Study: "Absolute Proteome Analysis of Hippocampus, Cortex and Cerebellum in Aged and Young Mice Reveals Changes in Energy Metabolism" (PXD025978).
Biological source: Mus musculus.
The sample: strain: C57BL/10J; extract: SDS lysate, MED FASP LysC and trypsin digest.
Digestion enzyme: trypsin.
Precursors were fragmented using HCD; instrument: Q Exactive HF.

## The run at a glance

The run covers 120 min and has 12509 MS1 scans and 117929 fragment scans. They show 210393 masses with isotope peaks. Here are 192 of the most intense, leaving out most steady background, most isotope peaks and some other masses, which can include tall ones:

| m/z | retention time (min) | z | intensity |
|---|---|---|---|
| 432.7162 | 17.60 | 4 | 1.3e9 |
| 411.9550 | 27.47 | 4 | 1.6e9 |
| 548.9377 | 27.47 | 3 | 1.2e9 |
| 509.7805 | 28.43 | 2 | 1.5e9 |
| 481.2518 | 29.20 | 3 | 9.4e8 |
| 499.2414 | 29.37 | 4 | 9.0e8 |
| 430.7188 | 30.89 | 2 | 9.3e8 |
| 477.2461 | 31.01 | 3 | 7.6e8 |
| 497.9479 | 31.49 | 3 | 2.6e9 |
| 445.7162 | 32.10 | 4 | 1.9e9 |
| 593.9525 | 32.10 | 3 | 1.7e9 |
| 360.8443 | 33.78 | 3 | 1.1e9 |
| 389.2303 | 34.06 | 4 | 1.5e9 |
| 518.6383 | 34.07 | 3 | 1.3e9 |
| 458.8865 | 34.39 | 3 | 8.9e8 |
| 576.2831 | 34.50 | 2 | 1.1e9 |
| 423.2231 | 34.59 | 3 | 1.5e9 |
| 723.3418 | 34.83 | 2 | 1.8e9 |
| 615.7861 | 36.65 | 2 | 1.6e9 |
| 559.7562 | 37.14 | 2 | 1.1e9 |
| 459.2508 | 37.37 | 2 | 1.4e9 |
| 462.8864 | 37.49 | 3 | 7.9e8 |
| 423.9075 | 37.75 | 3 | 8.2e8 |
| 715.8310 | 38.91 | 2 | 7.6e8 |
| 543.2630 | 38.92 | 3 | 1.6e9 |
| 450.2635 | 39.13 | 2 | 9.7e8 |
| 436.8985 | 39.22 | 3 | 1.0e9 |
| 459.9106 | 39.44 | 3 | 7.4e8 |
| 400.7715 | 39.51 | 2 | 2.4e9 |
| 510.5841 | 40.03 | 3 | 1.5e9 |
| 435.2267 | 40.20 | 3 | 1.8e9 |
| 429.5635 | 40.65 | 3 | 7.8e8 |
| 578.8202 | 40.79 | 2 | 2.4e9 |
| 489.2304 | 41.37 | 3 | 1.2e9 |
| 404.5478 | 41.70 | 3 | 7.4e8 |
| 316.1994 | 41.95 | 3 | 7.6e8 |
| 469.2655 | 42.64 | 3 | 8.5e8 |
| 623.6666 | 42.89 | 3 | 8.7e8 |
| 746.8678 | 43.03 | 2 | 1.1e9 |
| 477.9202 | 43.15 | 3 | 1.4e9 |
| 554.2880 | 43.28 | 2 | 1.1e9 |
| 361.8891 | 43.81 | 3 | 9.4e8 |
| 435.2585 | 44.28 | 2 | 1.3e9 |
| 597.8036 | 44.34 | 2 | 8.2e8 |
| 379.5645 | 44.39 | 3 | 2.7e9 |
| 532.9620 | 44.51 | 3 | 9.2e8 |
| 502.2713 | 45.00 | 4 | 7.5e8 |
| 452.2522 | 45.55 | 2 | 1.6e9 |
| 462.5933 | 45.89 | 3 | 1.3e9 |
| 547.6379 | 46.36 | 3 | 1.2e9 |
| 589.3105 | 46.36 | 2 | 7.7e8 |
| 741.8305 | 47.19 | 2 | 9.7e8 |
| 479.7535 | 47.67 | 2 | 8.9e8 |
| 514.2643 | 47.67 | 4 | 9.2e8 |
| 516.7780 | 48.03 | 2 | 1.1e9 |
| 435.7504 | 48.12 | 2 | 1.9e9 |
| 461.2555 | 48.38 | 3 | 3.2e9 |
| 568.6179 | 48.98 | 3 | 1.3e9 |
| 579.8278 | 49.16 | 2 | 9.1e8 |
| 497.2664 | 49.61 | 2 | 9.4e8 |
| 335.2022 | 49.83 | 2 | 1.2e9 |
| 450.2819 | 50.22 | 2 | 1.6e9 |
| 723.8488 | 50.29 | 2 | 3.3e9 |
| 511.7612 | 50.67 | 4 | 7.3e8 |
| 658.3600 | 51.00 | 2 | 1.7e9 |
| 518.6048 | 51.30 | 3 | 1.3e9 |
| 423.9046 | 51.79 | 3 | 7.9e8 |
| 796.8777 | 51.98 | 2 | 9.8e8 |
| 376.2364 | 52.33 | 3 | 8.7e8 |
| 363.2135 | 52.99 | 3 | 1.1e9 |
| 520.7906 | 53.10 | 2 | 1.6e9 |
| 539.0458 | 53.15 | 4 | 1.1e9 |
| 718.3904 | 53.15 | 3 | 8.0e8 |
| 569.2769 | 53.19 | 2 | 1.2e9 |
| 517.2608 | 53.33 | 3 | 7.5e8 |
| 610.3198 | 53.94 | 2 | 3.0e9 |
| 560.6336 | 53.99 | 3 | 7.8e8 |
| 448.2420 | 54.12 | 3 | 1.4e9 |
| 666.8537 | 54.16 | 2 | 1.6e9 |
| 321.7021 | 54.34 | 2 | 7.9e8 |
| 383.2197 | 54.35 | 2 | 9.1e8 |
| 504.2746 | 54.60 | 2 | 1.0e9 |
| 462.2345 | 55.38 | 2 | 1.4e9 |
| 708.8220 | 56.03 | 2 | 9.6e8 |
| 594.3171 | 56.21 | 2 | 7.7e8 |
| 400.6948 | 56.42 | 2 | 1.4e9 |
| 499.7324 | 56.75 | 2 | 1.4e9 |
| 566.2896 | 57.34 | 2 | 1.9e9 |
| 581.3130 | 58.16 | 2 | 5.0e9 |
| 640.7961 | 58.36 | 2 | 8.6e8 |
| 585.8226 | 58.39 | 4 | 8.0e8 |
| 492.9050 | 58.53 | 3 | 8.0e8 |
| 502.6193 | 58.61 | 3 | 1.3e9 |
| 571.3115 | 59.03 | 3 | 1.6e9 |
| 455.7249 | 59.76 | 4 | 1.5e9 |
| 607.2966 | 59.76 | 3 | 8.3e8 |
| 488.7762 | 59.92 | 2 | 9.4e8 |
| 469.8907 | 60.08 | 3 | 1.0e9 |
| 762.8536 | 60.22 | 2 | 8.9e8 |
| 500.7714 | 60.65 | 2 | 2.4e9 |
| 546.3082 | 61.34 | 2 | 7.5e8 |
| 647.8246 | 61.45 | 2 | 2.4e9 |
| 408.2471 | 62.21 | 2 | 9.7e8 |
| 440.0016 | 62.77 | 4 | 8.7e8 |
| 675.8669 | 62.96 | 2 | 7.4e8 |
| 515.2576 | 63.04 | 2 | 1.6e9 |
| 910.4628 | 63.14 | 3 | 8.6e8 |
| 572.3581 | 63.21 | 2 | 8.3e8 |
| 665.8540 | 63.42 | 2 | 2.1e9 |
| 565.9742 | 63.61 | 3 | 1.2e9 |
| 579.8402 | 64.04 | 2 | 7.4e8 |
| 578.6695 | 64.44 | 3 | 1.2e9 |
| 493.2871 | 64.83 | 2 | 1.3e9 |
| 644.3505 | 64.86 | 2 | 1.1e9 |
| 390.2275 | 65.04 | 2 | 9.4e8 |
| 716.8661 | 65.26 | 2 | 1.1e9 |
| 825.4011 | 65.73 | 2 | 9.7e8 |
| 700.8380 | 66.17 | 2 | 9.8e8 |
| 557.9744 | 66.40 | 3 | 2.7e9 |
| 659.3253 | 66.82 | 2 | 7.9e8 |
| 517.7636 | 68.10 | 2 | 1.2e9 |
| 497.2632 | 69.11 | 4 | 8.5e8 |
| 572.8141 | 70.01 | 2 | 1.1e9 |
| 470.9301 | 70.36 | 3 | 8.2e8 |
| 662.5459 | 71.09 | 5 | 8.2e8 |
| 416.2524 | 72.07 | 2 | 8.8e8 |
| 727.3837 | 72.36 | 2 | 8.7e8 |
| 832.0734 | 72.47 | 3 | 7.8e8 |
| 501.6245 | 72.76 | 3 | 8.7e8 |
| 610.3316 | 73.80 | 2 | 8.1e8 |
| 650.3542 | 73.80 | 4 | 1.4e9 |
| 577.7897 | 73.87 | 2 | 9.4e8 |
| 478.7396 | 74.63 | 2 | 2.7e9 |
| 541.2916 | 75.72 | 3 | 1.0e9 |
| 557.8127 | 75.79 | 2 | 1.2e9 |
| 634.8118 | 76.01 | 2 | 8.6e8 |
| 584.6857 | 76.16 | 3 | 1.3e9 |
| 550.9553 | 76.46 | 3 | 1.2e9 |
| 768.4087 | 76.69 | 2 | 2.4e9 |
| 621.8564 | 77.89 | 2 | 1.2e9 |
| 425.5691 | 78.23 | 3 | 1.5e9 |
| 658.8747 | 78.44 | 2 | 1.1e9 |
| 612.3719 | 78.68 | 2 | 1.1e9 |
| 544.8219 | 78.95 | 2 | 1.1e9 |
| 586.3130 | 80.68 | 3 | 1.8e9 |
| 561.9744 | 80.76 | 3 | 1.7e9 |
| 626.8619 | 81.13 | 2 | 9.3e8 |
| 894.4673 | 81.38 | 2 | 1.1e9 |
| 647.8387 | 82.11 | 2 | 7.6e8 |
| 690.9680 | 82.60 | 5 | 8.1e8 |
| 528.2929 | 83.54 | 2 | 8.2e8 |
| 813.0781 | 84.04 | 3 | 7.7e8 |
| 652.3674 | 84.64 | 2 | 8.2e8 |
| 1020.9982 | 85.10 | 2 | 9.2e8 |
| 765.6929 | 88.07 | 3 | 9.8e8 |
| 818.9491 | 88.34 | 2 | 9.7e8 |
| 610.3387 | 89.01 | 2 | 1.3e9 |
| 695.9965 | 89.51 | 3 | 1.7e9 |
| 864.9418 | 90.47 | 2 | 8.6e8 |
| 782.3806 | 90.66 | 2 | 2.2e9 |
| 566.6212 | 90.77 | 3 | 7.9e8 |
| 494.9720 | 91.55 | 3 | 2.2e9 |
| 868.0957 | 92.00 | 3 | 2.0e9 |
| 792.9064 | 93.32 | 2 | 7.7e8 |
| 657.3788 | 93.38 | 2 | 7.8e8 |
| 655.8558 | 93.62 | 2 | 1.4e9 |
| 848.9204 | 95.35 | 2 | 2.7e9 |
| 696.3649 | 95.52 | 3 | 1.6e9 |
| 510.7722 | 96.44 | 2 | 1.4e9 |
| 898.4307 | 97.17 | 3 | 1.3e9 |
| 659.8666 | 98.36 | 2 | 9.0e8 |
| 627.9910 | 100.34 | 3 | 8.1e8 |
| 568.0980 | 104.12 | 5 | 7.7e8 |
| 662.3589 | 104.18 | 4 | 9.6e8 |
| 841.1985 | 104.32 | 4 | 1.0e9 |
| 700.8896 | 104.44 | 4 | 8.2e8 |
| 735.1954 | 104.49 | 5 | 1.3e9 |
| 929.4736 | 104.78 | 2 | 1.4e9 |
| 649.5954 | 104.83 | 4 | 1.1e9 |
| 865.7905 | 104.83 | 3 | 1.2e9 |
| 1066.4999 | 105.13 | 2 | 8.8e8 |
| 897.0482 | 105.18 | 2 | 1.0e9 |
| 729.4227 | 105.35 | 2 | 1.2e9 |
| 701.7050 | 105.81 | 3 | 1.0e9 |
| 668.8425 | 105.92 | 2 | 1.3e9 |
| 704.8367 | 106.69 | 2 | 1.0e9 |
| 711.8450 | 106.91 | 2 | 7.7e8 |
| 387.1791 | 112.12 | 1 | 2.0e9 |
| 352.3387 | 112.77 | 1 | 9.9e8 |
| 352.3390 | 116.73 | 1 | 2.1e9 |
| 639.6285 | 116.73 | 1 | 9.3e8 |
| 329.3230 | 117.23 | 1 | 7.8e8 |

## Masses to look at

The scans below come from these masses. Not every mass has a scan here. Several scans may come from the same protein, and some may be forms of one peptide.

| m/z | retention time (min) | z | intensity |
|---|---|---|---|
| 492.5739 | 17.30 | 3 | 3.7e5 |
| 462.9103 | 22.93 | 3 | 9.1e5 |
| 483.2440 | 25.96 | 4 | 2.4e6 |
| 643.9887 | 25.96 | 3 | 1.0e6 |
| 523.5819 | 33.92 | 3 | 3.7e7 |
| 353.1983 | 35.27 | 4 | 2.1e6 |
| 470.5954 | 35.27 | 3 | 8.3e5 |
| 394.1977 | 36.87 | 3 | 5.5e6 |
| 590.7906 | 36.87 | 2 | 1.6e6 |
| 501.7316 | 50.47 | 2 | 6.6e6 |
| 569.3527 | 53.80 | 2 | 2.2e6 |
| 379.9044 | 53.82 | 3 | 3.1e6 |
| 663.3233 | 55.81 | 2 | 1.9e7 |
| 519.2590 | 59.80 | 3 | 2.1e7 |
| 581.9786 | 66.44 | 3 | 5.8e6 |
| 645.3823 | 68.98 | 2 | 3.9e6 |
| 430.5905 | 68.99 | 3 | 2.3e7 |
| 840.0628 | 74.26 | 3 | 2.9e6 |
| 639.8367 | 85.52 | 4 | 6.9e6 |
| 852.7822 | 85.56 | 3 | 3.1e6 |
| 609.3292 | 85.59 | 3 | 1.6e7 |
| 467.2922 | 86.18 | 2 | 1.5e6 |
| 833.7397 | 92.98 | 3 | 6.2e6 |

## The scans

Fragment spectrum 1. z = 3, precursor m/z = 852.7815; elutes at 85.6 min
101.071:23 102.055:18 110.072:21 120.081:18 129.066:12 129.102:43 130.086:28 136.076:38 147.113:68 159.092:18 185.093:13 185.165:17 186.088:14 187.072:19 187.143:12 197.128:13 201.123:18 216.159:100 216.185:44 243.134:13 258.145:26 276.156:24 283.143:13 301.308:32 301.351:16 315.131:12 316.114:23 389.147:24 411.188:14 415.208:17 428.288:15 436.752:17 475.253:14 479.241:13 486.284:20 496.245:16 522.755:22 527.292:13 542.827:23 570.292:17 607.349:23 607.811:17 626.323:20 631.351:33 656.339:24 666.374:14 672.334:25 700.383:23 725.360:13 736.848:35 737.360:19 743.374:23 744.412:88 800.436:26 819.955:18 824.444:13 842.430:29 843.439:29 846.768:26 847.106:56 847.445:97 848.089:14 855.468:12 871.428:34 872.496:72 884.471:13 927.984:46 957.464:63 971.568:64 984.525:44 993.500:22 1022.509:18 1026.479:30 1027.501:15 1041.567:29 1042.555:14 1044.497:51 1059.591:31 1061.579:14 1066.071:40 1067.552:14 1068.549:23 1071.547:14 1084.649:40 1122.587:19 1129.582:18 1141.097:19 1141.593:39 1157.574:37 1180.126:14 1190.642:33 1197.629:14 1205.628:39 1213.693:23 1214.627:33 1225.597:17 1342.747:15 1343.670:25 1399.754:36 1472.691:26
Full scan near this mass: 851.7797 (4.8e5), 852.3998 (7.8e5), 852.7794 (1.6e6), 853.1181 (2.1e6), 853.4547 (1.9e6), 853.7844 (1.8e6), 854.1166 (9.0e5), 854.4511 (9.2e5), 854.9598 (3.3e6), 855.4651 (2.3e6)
Match: RQLEESVDSLGEELVQLRAQEK
Reliability: very high
Peak identities:
* 101.071 = imm(Q)
* 102.055 = imm(E)
* 129.102 = y1-H2O
* 130.086 = y1-NH3
* 147.113 = y1
* 187.072 = int GE
* 201.123 = int SL
* 243.134 = int LE
* 258.145 = y2-H2O
* 276.156 = y2
* 316.114 = int GEE
* 436.752 = y7++
* 475.253 = y4
* 479.241 = b8++
* 486.284 = y8++
* 522.755 = b9++
* 527.292 = b4
* 542.827 = y9++
* 570.292 = b10-H2O++
* 607.349 = y10++
* 607.811 = b11++
* 631.351 = y5
* 656.339 = b5
* 672.334 = b12++
* 700.383 = y12++
* 725.360 = b6-H2O
* 736.848 = b13++
* 743.374 = b6
* 800.436 = y14++
* 842.430 = b7
* 843.439 = b7 M+1
* 846.768 = parent-H2O+++
* 847.106 = parent-NH3+++
* 847.445 = parent-NH3+++ M+1
* 855.468 = y7-NH3
* 872.496 = y7
* 957.464 = b8
* 971.568 = y8
* 1026.479 = b9-H2O
* 1044.497 = b9
* 1068.549 = b19-NH3++
* 1071.547 = y19-NH3++
* 1084.649 = y9
* 1129.582 = a10
* 1141.097 = b20++
* 1141.593 = b20++ M+1
* 1157.574 = b10
* 1205.628 = b21++
* 1213.693 = y10
* 1342.747 = y11
* 1399.754 = y12
* 1472.691 = b13

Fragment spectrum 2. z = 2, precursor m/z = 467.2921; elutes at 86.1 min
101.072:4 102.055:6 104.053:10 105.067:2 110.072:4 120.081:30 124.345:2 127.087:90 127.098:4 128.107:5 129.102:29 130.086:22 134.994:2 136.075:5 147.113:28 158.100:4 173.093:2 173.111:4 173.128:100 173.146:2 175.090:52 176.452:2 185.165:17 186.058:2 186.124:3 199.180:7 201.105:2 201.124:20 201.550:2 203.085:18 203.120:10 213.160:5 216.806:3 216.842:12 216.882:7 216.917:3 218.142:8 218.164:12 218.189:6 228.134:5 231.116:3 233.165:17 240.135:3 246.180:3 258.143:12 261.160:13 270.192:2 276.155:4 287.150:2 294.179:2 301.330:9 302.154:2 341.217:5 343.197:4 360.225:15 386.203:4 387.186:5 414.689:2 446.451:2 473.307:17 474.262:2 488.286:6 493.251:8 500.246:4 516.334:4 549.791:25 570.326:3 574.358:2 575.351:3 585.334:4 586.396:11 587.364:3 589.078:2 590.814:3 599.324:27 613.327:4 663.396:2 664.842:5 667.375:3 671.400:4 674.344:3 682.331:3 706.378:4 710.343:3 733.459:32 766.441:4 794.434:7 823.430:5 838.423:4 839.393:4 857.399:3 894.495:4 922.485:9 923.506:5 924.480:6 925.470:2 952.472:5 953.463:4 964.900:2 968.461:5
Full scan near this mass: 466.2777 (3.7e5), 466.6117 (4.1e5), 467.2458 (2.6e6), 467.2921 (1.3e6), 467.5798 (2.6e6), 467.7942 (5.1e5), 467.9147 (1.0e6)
Match: SIFLINVK
Reliability: very high
Peak identities:
* 120.081 = imm(F)
* 129.102 = y1-H2O
* 130.086 = y1-NH3
* 147.113 = y1
* 173.128 = a2
* 201.124 = b2
* 246.180 = y2
* 341.217 = int LIN
* 343.197 = y3-NH3
* 360.225 = y3
* 473.307 = y4
* 488.286 = int FLIN
* 574.358 = b5
* 586.396 = y5
* 733.459 = y6

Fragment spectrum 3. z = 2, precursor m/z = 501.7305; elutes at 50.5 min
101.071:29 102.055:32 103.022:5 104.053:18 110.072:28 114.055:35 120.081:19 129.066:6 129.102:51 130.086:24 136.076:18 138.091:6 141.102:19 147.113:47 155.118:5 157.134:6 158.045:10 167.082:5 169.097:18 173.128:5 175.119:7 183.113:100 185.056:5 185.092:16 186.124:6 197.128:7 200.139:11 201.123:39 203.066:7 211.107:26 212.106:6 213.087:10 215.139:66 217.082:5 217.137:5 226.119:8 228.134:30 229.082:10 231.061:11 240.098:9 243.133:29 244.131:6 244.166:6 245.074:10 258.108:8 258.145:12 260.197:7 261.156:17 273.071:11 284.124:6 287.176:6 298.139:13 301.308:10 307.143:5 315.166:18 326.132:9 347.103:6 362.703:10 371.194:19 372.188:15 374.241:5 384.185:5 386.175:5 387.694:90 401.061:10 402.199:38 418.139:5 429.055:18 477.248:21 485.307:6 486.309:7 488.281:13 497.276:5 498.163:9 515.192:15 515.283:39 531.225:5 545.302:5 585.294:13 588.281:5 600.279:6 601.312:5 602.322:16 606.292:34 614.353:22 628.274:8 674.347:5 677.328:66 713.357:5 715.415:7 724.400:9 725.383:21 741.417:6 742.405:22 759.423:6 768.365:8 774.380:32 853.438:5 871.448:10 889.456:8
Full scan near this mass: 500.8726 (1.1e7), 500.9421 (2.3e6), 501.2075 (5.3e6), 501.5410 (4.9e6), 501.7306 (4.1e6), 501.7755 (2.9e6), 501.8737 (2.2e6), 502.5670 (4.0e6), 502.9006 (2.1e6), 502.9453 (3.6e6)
Match: (ac)-ADPAECNIK
Reliability: very high
Peak identities:
* 102.055 = imm(E)
* 114.055 = b1
* 129.102 = y1-H2O
* 130.086 = y1-NH3
* 147.113 = y1
* 229.082 = b2
* 260.197 = y2
* 284.124 = int DPA
* 298.139 = a3
* 326.132 = b3
* 347.103 = int ECN
* 374.241 = y3
* 387.694 = y7++
* 418.139 = int AECN
* 477.248 = y4
* 515.192 = int PAECN
* 588.281 = y5-H2O
* 606.292 = y5
* 628.274 = int PAECNI
* 677.328 = y6
* 774.380 = y7

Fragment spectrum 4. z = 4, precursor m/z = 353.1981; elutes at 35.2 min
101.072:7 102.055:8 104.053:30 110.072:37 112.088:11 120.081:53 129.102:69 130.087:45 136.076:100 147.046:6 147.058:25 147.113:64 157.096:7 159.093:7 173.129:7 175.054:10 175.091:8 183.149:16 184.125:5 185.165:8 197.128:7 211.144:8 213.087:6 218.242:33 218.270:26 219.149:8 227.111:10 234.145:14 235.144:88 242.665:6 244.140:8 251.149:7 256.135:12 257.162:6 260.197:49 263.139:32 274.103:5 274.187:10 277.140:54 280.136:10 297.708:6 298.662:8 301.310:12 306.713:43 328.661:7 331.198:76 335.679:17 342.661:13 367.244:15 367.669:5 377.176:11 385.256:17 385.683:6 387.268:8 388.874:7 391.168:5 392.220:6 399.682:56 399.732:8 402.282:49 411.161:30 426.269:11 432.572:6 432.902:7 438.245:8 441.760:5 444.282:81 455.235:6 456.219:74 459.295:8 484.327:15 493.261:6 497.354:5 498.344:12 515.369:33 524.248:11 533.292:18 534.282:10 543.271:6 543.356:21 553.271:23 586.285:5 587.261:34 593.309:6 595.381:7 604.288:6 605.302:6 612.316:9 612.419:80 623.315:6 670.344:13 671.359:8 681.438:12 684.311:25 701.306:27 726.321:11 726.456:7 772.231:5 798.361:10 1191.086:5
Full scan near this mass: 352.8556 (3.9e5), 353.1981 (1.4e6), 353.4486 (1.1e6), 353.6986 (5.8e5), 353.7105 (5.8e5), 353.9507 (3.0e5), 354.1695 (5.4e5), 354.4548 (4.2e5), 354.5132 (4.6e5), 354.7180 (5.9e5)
Match: PSRPDMNPIRVK
Reliability: very high
Peak identities:
* 104.053 = imm(M)
* 112.088 = imm(R-NH3)
* 129.102 = y1-H2O
* 130.087 = y1-NH3
* 147.113 = y1
* 157.096 = a2
* 277.140 = b5++
* 306.713 = y5++
* 342.661 = b6++
* 367.244 = int PIR
* 385.256 = y3-NH3
* 388.874 = b10+++
* 391.168 = b7-NH3++
* 399.682 = b7++
* 402.282 = y3
* 438.245 = b4
* 456.219 = int SRPD
* 497.354 = y4-H2O
* 498.344 = y4-NH3
* 515.369 = y4
* 553.271 = b5
* 612.419 = y5
* 684.311 = b6
* 726.456 = y6
* 798.361 = b7

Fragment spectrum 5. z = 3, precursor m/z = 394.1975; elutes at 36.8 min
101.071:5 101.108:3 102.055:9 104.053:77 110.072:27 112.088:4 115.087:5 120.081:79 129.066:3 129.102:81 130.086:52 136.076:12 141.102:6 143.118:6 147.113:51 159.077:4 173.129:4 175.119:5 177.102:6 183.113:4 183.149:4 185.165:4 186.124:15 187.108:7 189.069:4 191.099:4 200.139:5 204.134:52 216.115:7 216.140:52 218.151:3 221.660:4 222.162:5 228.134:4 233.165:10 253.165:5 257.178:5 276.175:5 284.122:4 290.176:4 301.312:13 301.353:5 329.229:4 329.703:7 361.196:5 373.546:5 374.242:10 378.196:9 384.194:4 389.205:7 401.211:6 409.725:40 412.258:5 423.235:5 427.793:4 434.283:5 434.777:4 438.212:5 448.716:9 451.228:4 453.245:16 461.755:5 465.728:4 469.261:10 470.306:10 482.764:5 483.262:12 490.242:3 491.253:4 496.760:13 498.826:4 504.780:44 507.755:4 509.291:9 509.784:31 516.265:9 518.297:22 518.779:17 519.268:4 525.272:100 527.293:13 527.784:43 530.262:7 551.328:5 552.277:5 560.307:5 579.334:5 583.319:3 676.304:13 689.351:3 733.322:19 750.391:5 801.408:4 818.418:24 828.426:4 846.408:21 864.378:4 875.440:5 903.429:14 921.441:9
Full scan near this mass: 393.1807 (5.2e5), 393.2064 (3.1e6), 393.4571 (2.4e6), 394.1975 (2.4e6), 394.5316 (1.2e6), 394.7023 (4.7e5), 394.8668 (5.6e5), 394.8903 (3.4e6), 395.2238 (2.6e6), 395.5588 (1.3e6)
Match: MGFREGEGLGK
Reliability: very high
Peak identities:
* 101.108 = imm(K)
* 102.055 = imm(E)
* 104.053 = imm(M)
* 112.088 = imm(R-NH3)
* 120.081 = imm(F)
* 129.102 = y1-H2O
* 130.086 = y1-NH3
* 147.113 = y1
* 186.124 = y2-H2O
* 187.108 = y2-NH3
* 189.069 = b2
* 204.134 = y2
* 228.134 = int GLG
* 374.242 = y4
* 423.235 = y8++
* 490.242 = int GFRE
* 496.760 = y9++
* 516.265 = y10-H2O++
* 525.272 = y10++
* 560.307 = y6
* 689.351 = y7
* 828.426 = y8-NH3
* 864.378 = b8

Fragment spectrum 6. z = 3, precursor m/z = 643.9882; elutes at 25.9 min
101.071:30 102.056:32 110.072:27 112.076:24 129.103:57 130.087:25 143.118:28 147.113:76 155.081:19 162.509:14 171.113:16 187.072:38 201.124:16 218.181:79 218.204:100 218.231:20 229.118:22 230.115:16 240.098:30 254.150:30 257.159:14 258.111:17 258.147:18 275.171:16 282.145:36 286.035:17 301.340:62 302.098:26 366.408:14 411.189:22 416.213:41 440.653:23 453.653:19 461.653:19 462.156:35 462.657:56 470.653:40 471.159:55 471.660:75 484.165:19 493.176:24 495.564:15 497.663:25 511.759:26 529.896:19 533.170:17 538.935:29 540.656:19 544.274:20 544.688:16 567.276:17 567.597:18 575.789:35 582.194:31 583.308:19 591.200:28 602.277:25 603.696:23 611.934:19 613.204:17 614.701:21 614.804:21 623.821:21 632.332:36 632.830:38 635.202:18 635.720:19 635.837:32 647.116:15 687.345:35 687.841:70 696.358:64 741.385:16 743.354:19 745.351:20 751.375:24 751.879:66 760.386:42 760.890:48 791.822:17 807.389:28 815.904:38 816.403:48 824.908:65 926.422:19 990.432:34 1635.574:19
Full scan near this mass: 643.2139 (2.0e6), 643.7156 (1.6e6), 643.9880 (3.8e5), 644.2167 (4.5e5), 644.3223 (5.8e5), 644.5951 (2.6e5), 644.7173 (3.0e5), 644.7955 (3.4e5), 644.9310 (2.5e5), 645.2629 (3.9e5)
Match: (pyro)-QAVEQQIQSHRETHQK
Reliability: very high
Peak identities:
* 101.071 = imm(Q)
* 102.056 = imm(E)
* 110.072 = imm(H)
* 129.103 = y1-H2O
* 130.087 = y1-NH3
* 147.113 = y1
* 155.081 = a2
* 254.150 = a3
* 257.159 = y2-H2O
* 258.147 = y2-NH3
* 275.171 = y2
* 282.145 = b3
* 411.189 = b4
* 511.759 = y8++
* 567.276 = y9-NH3++
* 575.789 = y9++
* 623.821 = y10-NH3++
* 632.332 = y10++
* 632.830 = y10++ M+1
* 687.345 = y11-H2O++
* 687.841 = y11-NH3++
* 696.358 = y11++
* 751.375 = y12-H2O++
* 751.879 = y12-NH3++
* 760.386 = y12++
* 760.890 = y12++ M+1
* 815.904 = y13-H2O++
* 816.403 = y13-NH3++
* 824.908 = y13++

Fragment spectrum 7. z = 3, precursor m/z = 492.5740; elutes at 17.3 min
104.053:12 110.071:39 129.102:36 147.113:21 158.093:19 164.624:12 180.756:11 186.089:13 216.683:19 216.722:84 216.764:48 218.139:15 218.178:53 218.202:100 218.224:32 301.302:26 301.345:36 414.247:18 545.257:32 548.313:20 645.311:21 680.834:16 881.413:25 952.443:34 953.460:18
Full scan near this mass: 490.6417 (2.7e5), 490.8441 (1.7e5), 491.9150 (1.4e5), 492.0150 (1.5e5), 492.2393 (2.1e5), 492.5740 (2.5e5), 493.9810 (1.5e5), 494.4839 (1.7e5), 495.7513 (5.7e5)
Match: NASIHASMDSARSK as its M+1 isotope
Reliability: very high
Peak identities:
* 104.053 = imm(M)
* 110.071 = imm(H)
* 129.102 = y1-H2O
* 147.113 = y1
* 158.093 = a2
* 186.089 = b2
* 545.257 = y10++
* 548.313 = y5
* 645.311 = y12++
* 680.834 = y13++
* 881.413 = y8
* 952.443 = y9

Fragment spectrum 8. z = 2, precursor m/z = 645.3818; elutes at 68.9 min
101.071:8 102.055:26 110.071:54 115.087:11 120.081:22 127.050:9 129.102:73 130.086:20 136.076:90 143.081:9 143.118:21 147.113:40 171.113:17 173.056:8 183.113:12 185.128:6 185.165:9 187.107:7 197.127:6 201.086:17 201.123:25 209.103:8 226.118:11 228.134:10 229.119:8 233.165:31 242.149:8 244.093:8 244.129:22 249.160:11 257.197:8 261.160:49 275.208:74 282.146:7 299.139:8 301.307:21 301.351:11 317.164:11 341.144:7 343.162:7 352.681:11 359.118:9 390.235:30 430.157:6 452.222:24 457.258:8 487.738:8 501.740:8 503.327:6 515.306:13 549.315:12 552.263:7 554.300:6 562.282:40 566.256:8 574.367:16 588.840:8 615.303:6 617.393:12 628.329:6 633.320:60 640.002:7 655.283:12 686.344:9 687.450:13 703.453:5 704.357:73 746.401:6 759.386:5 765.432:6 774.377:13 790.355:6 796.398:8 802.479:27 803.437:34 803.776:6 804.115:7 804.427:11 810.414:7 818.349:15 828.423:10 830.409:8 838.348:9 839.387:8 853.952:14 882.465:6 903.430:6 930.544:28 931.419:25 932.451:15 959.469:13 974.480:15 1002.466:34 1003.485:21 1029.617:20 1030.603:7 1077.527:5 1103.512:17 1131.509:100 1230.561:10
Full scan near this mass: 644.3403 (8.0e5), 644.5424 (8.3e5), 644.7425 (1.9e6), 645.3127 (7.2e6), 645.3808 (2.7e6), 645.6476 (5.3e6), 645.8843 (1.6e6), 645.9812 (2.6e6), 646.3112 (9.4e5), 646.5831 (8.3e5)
Match: LFVQDLATRVK
Reliability: very high
Peak identities:
* 101.071 = imm(Q)
* 120.081 = imm(F)
* 129.102 = y1-H2O
* 130.086 = y1-NH3
* 147.113 = y1
* 233.165 = a2
* 261.160 = b2
* 457.258 = y8-NH3++
* 503.327 = y4
* 515.306 = y9++
* 574.367 = y5
* 588.840 = y10++
* 687.450 = y6
* 802.479 = y7
* 930.544 = y8
Likely interfering peptide: GDYYRYLAEVAAGDDKK, 3+, precursor 645.31. Ions: b2 173.056, y2 275.208, y3 390.235, y5 562.282, y6 633.320, b5 655.283, y7 704.357, b6 818.349, b8 1002.466, b9 1131.509

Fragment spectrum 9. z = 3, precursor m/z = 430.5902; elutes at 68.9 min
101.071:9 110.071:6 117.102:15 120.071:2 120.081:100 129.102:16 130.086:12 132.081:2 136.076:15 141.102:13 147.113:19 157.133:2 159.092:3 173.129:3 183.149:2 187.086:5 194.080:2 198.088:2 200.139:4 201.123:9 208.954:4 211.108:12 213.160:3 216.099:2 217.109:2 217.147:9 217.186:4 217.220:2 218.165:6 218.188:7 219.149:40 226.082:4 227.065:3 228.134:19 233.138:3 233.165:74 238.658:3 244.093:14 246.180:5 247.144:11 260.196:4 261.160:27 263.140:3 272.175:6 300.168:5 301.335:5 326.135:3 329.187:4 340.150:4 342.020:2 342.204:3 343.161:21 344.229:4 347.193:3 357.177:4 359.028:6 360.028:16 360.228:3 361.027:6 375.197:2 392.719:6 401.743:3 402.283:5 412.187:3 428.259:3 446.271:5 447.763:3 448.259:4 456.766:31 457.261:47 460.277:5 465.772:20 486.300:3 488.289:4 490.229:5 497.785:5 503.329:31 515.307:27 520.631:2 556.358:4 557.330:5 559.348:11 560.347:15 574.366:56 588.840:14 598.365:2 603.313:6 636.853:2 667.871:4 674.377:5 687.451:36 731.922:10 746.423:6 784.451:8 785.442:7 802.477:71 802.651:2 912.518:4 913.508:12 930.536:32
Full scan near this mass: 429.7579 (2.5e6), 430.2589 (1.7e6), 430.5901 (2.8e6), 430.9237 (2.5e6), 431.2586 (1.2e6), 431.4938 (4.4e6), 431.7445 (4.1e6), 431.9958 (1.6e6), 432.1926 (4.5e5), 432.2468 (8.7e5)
Same neutral mass as scan 8, in a different charge state and at about the same time. Recurring here: scan 8's y1, y4, y5, y6, y7, y8, y9++ and y10++.
Match: LFVQDLATRVK
Reliability: very high
Peak identities:
* 101.071 = imm(Q)
* 120.081 = imm(F)
* 129.102 = y1-H2O
* 130.086 = y1-NH3
* 147.113 = y1
* 200.139 = int VQ-CO
* 216.099 = int QD-CO
* 219.149 = int FV-CO
* 228.134 = int VQ
* 233.165 = a2
* 244.093 = int QD
* 246.180 = y2
* 247.144 = int FV
* 261.160 = b2
* 343.161 = int VQD
* 344.229 = y6++
* 357.177 = int QDL
* 360.228 = b3
* 401.743 = y7++
* 402.283 = y3
* 428.259 = int ATRV
* 456.766 = y8-H2O++
* 457.261 = y8-NH3++
* 465.772 = y8++
* 486.300 = y4-NH3
* 488.289 = b4
* 490.229 = int FVQD
* 503.329 = y4
* 515.307 = y9++
* 556.358 = y5-H2O
* 574.366 = y5
* 588.840 = y10++
* 603.313 = b5
* 687.451 = y6
* 802.477 = y7
* 912.518 = y8-H2O
* 913.508 = y8-NH3
* 930.536 = y8

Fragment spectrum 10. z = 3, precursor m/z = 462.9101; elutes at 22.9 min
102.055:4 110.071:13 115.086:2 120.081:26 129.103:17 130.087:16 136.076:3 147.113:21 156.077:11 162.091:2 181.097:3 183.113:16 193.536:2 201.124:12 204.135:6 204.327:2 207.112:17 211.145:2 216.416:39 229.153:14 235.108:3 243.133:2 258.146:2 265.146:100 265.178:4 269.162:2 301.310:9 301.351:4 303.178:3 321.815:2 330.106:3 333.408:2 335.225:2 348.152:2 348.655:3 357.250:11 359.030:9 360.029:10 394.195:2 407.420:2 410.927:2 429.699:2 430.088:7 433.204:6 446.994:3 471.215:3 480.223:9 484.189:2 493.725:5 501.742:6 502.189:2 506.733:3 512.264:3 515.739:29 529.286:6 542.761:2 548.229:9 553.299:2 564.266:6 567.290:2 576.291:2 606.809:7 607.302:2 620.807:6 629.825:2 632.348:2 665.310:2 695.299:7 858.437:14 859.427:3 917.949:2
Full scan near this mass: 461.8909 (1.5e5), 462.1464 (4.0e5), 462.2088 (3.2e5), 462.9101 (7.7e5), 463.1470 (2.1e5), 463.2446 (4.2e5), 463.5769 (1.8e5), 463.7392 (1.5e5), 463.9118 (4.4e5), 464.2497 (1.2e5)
Match: RRTDPECTAPLK
Reliability: very high
Peak identities:
* 102.055 = imm(E)
* 129.103 = y1-H2O
* 130.087 = y1-NH3
* 147.113 = y1
* 211.145 = int PL
* 265.146 = b4++
* 357.250 = y3
* 429.699 = b7++
* 471.215 = b8-H2O++
* 480.223 = b8++
* 506.733 = b9-H2O++
* 512.264 = b4-NH3
* 515.739 = b9++
* 529.286 = b4
* 564.266 = b10++
* 606.809 = y11-H2O++
* 607.302 = y11-NH3++
* 620.807 = b11++
* 632.348 = y6
* 858.437 = y8

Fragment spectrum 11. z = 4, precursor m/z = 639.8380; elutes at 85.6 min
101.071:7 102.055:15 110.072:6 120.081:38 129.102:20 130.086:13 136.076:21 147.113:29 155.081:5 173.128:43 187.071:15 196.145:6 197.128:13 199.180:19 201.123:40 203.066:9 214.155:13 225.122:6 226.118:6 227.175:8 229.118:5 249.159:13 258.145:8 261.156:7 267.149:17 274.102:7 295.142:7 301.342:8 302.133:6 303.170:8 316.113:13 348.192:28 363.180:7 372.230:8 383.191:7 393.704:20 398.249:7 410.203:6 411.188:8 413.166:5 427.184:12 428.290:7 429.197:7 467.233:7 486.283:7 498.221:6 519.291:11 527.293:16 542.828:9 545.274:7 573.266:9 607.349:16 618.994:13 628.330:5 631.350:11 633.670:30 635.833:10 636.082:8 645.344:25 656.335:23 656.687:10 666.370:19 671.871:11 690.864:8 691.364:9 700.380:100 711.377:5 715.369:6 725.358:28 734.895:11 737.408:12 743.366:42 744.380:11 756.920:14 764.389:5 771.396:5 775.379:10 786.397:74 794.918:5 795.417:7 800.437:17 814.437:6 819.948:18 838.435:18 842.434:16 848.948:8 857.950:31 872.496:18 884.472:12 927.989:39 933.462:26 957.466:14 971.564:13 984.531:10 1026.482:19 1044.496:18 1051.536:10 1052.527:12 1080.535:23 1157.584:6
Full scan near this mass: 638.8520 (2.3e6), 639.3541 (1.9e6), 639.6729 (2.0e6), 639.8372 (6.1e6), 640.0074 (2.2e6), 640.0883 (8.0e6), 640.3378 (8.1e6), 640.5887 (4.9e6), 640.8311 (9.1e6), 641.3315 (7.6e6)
Same neutral mass as scan 1, in a different charge state and at about the same time. The peaks in common include that scan's y5, y7, y8, y8++, y9++, y10++, y12++ and y14++.
Match: RQLEESVDSLGEELVQLRAQEK
Reliability: very high
Peak identities:
* 101.071 = imm(Q)
* 102.055 = imm(E)
* 129.102 = y1-H2O
* 130.086 = y1-NH3
* 147.113 = y1
* 258.145 = y2-H2O
* 302.133 = int SVD
* 316.113 = int GEE
* 363.180 = b6-H2O++
* 398.249 = b3
* 429.197 = int LGEE
* 486.283 = y8++
* 527.293 = b4
* 542.828 = y9++
* 607.349 = y10++
* 631.350 = y5
* 656.335 = b5
* 671.871 = y11++
* 700.380 = y12++
* 715.369 = a6
* 725.358 = b6-H2O
* 743.366 = b6
* 756.920 = y13++
* 800.437 = y14++
* 814.437 = a7
* 842.434 = b7
* 848.948 = y15-H2O++
* 857.950 = y15++
* 872.496 = y7
* 957.466 = b8
* 971.564 = y8
* 1026.482 = b9-H2O
* 1044.496 = b9
* 1157.584 = b10

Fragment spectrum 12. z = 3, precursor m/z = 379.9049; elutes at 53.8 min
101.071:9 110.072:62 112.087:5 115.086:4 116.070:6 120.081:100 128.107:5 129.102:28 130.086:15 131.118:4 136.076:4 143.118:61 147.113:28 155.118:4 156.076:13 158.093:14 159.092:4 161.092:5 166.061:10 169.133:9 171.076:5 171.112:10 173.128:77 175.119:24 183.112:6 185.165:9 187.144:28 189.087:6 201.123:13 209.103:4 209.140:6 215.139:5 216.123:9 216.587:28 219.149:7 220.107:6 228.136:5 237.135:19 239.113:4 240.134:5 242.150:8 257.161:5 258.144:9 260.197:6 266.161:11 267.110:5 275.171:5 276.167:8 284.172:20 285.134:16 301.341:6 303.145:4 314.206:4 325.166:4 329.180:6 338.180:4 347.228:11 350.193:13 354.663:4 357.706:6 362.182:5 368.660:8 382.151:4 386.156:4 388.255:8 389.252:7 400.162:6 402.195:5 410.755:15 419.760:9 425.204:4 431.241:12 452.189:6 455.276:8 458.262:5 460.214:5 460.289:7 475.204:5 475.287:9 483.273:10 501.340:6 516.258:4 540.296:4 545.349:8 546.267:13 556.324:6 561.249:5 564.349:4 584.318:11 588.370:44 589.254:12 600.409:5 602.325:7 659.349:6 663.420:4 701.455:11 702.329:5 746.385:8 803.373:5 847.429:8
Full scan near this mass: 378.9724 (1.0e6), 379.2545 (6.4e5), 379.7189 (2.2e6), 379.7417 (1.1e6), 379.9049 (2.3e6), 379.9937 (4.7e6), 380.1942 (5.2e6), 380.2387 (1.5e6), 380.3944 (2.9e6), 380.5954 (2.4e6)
Match: SLVHTVLLQK
Reliability: very high
Peak identities:
* 101.071 = imm(Q)
* 110.072 = imm(H)
* 129.102 = y1-H2O
* 130.086 = y1-NH3
* 147.113 = y1
* 173.128 = a2
* 183.112 = b2-H2O
* 201.123 = b2
* 257.161 = y2-H2O
* 258.144 = y2-NH3
* 275.171 = y2
* 314.206 = int TVL
* 338.180 = int VHT
* 388.255 = y3
* 410.755 = y7-H2O++
* 419.760 = y7++
* 460.289 = y8-H2O++
* 501.340 = y4
* 600.409 = y5
* 701.455 = y6
Likely interfering peptide: TLNAHEHFVTSLDFHK, 5+, precursor 379.99. Ions: b2 215.139, y2 284.172, b3 329.180, y3 431.241, y4 546.267, y5 659.349, y6 746.385, y7 847.429

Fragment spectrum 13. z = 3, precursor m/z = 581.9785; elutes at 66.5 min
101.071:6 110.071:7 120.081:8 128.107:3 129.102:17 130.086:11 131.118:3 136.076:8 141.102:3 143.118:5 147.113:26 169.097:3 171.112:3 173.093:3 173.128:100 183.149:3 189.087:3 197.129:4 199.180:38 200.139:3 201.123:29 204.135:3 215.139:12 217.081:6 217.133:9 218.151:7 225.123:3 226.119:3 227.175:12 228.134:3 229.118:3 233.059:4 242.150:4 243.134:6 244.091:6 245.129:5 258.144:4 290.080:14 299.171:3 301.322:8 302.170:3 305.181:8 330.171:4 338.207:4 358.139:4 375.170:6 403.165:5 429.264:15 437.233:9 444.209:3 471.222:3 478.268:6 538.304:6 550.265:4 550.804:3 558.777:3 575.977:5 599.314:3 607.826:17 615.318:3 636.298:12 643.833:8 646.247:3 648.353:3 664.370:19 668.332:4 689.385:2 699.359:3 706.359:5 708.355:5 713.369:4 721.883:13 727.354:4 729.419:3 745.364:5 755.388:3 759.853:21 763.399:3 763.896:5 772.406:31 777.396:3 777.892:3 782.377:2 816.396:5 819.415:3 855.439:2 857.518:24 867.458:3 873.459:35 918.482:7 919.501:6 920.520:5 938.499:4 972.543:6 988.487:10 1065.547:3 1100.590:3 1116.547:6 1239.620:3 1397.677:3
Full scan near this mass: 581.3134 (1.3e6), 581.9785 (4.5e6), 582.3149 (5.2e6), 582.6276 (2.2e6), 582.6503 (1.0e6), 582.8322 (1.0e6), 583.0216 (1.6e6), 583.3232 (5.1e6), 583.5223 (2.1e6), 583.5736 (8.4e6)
Match: SLTDLNQDPSRVLSAK
Reliability: very high
Peak identities:
* 101.071 = imm(Q)
* 129.102 = y1-H2O
* 130.086 = y1-NH3
* 147.113 = y1
* 173.128 = a2
* 189.087 = int TD-CO
* 197.129 = int LT-H2O
* 200.139 = y2-H2O
* 201.123 = b2
* 215.139 = int LT
* 217.081 = int TD
* 218.151 = y2
* 228.134 = int LN
* 229.118 = int DL
* 244.091 = int QD
* 302.170 = b3
* 305.181 = y3
* 429.264 = y8++
* 444.209 = int TDLN
* 471.222 = int DLNQ
* 478.268 = y9-NH3++
* 550.804 = y10++
* 575.977 = parent-H2O+++
* 599.314 = y11-NH3++
* 607.826 = y11++
* 664.370 = y12++
* 713.369 = y13-NH3++
* 721.883 = y13++
* 763.399 = y14-H2O++
* 763.896 = b14++
* 772.406 = y14++
* 857.518 = y8
* 972.543 = y9

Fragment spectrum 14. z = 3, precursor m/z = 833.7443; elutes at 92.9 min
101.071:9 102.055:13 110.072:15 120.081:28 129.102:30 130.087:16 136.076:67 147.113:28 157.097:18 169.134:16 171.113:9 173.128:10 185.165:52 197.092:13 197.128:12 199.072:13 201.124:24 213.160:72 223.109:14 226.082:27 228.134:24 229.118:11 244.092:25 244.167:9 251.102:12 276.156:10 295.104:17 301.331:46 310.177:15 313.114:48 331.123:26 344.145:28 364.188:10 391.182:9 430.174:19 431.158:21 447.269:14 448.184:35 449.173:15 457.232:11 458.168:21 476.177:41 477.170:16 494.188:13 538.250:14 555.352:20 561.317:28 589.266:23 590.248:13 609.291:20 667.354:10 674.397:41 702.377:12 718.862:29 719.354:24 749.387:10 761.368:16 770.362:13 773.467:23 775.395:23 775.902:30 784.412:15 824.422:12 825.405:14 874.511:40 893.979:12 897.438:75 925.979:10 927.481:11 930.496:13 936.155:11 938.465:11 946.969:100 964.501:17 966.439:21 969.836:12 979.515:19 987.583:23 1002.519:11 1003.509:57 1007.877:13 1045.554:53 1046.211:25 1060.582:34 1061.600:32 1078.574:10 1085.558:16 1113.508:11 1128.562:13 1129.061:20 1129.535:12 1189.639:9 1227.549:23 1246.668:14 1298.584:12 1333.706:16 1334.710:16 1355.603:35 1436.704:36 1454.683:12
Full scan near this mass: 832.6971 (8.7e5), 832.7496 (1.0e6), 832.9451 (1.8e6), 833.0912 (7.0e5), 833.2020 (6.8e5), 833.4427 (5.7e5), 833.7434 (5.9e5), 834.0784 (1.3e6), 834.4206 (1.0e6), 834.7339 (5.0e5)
Match: ENSYIVEDICSGSDLTVINSGRK
Reliability: high
Peak identities:
* 102.055 = a1
* 129.102 = y1-H2O
* 130.087 = y1-NH3
* 136.076 = imm(Y)
* 147.113 = y1
* 173.128 = int TV-CO
* 201.124 = int TV
* 223.109 = int SY-CO
* 226.082 = b2-H2O
* 228.134 = int IN
* 229.118 = int VE
* 244.092 = b2
* 251.102 = int SY
* 313.114 = b3-H2O
* 331.123 = b3
* 344.145 = int VED
* 364.188 = int SYI
* 447.269 = y4
* 457.232 = int IVED
* 476.177 = b4-H2O
* 477.170 = b4-NH3
* 494.188 = b4
* 561.317 = y5
* 589.266 = b5-H2O
* 590.248 = b5-NH3
* 667.354 = y13++
* 674.397 = y6
* 718.862 = y14++
* 773.467 = y7
* 775.395 = y15++
* 775.902 = y15++ M+1
* 874.511 = y8
* 897.438 = y17++
* 938.465 = y18-NH3++
* 946.969 = y18++
* 987.583 = y9
* 1003.509 = y19++
* 1128.562 = y21++
* 1129.061 = y21++ M+1
* 1189.639 = y11
* 1246.668 = y12
* 1333.706 = y13
* 1334.710 = y13 M+1
* 1436.704 = y14
Likely interfering peptide: VLVGANFEEVAFDEK, 2+, precursor 833.92. Ions: b2 213.160, y2 276.156, y3 391.182, y4 538.250, y5 609.291, y8 966.439, y9 1113.508, y10 1227.549, y11 1298.584, y12 1355.603, y13 1454.683

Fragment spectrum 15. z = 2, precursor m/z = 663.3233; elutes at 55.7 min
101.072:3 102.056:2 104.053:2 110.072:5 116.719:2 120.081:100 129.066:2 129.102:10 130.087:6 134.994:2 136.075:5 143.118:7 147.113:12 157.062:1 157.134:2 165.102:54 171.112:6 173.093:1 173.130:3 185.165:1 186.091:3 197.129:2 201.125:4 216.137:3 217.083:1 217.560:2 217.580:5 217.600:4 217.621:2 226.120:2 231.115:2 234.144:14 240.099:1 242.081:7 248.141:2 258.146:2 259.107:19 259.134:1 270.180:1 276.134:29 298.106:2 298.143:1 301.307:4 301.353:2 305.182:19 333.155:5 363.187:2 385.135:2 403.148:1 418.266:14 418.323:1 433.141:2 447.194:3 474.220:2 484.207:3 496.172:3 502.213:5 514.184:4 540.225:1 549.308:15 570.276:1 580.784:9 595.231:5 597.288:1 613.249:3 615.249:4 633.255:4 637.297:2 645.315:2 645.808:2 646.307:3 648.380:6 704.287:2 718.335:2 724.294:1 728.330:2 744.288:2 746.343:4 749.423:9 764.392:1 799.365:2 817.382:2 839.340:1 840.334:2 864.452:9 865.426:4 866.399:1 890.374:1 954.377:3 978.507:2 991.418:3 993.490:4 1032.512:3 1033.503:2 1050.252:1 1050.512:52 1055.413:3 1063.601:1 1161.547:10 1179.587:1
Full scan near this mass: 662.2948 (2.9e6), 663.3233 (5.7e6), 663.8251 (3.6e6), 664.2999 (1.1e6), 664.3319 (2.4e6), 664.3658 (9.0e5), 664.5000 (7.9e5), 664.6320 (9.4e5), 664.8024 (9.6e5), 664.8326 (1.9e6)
Match: FQGEDTVMIASK
Reliability: very high
Peak identities:
* 101.072 = imm(Q)
* 102.056 = imm(E)
* 104.053 = imm(M)
* 120.081 = imm(F)
* 129.102 = y1-H2O
* 130.087 = y1-NH3
* 147.113 = y1
* 173.130 = int TV-CO
* 201.125 = int TV
* 216.137 = y2-H2O
* 217.083 = int DT
* 231.115 = int VM
* 234.144 = y2
* 248.141 = a2
* 259.107 = b2-NH3
* 276.134 = b2
* 305.182 = y3
* 333.155 = b3
* 403.148 = int GEDT
* 418.266 = y4
* 447.194 = int DTVM
* 549.308 = y5
* 580.784 = y11-H2O++
* 648.380 = y6
* 749.423 = y7
* 864.452 = y8
* 890.374 = b8-H2O
* 993.490 = y9
* 1032.512 = y10-H2O
* 1050.512 = y10

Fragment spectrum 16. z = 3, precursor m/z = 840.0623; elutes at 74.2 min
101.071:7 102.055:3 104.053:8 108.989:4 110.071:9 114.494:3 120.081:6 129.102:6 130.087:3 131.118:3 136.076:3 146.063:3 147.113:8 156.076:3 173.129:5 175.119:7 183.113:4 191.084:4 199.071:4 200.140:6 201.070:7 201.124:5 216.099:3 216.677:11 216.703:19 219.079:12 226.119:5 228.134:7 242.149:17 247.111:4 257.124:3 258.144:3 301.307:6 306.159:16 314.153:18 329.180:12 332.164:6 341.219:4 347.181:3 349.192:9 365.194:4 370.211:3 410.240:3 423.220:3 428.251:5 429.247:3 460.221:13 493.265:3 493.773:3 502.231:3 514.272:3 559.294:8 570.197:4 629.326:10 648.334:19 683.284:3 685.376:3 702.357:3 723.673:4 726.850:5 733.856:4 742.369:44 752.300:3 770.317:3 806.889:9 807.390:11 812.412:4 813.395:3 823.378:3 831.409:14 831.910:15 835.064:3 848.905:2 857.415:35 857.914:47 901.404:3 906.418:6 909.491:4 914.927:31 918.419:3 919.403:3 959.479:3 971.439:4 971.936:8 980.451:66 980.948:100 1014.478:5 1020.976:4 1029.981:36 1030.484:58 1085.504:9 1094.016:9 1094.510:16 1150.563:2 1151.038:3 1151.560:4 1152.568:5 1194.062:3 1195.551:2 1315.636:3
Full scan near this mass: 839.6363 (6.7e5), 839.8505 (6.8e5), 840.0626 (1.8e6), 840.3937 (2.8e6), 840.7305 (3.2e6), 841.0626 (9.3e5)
Match: MSLQVMDTEPEGQSPPRSIEMR
Reliability: very high
Peak identities:
* 101.071 = imm(Q)
* 102.055 = imm(E)
* 104.053 = imm(M)
* 175.119 = y1
* 191.084 = a2
* 201.070 = b2-H2O
* 219.079 = b2
* 306.159 = y2
* 314.153 = b3-H2O
* 329.180 = int SLQ
* 332.164 = b3
* 341.219 = int LQV
* 428.251 = int SLQV
* 460.221 = b4
* 493.265 = y8++
* 559.294 = b5
* 629.326 = y11++
* 733.856 = y13-NH3++
* 742.369 = y13++
* 806.889 = y14++
* 807.390 = y14++ M+1
* 848.905 = y15-NH3++
* 857.415 = y15++
* 857.914 = y15++ M+1
* 906.418 = b8
* 914.927 = y16++
* 971.439 = y17-H2O++
* 971.936 = y17-NH3++
* 980.451 = y17++
* 980.948 = y17++ M+1
* 1020.976 = y18-H2O++
* 1029.981 = y18++
* 1030.484 = y18++ M+1
* 1085.504 = y19-NH3++
* 1094.016 = y19++
* 1094.510 = y19++ M+1
* 1150.563 = y20++
* 1194.062 = y21++

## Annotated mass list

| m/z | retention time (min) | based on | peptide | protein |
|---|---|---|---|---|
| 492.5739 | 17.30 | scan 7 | NASIHASMDSARSK as its M+1 isotope | Plppr4 |
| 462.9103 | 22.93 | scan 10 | RRTDPECTAPLK | Cmtr1 |
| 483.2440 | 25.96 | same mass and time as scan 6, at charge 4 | (pyro)-QAVEQQIQSHRETHQK | Kif5b |
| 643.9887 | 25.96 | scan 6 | (pyro)-QAVEQQIQSHRETHQK | Kif5b |
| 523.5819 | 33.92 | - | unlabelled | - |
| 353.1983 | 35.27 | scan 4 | PSRPDMNPIRVK | Cmtr1 |
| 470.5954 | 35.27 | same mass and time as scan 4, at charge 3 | PSRPDMNPIRVK | Cmtr1 |
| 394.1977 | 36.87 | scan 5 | MGFREGEGLGK | Cmtr1 |
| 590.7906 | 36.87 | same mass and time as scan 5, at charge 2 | MGFREGEGLGK | Cmtr1 |
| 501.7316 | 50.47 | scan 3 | (ac)-ADPAECNIK | Kif5b |
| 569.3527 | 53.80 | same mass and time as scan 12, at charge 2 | SLVHTVLLQK | Fbxl18 |
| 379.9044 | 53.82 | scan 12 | SLVHTVLLQK | Fbxl18 |
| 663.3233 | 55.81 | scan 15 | FQGEDTVMIASK | Kif5b |
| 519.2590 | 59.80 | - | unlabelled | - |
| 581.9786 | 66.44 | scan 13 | SLTDLNQDPSRVLSAK | Plppr4 |
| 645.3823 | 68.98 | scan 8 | LFVQDLATRVK | Kif5b |
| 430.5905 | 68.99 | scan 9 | LFVQDLATRVK | Kif5b |
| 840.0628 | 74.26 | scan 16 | MSLQVMDTEPEGQSPPRSIEMR | Plppr4 |
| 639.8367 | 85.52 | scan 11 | RQLEESVDSLGEELVQLRAQEK | Kif5b |
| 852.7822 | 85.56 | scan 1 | RQLEESVDSLGEELVQLRAQEK | Kif5b |
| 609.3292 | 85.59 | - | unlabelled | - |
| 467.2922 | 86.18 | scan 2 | SIFLINVK | Kif5b |
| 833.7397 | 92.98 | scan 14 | ENSYIVEDICSGSDLTVINSGRK | Plppr4 |

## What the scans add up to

- Scans 1, 2, 3, 6, 8, 9, 11 and 15: 6 peptides of Kinesin-1 heavy chain (Kif5b, Q61768). These scans cover residues 2-10, 33-44, 206-213, 658-679, 699-714 and 802-812 of its 963 residues.
- Scans 4, 5 and 10: 3 peptides of Cap-specific mRNA (nucleoside-2'-O-)-methyltransferase 1 (Cmtr1, Q9DBC3). These scans cover residues 3-14, 97-107 and 692-703 of its 837 residues.
- Scans 7, 13, 14 and 16: 4 peptides of Phospholipid phosphatase-related protein type 4 (Plppr4, Q7TME0). These scans cover residues 225-247, 347-362, 433-446 and 461-482 of its 766 residues.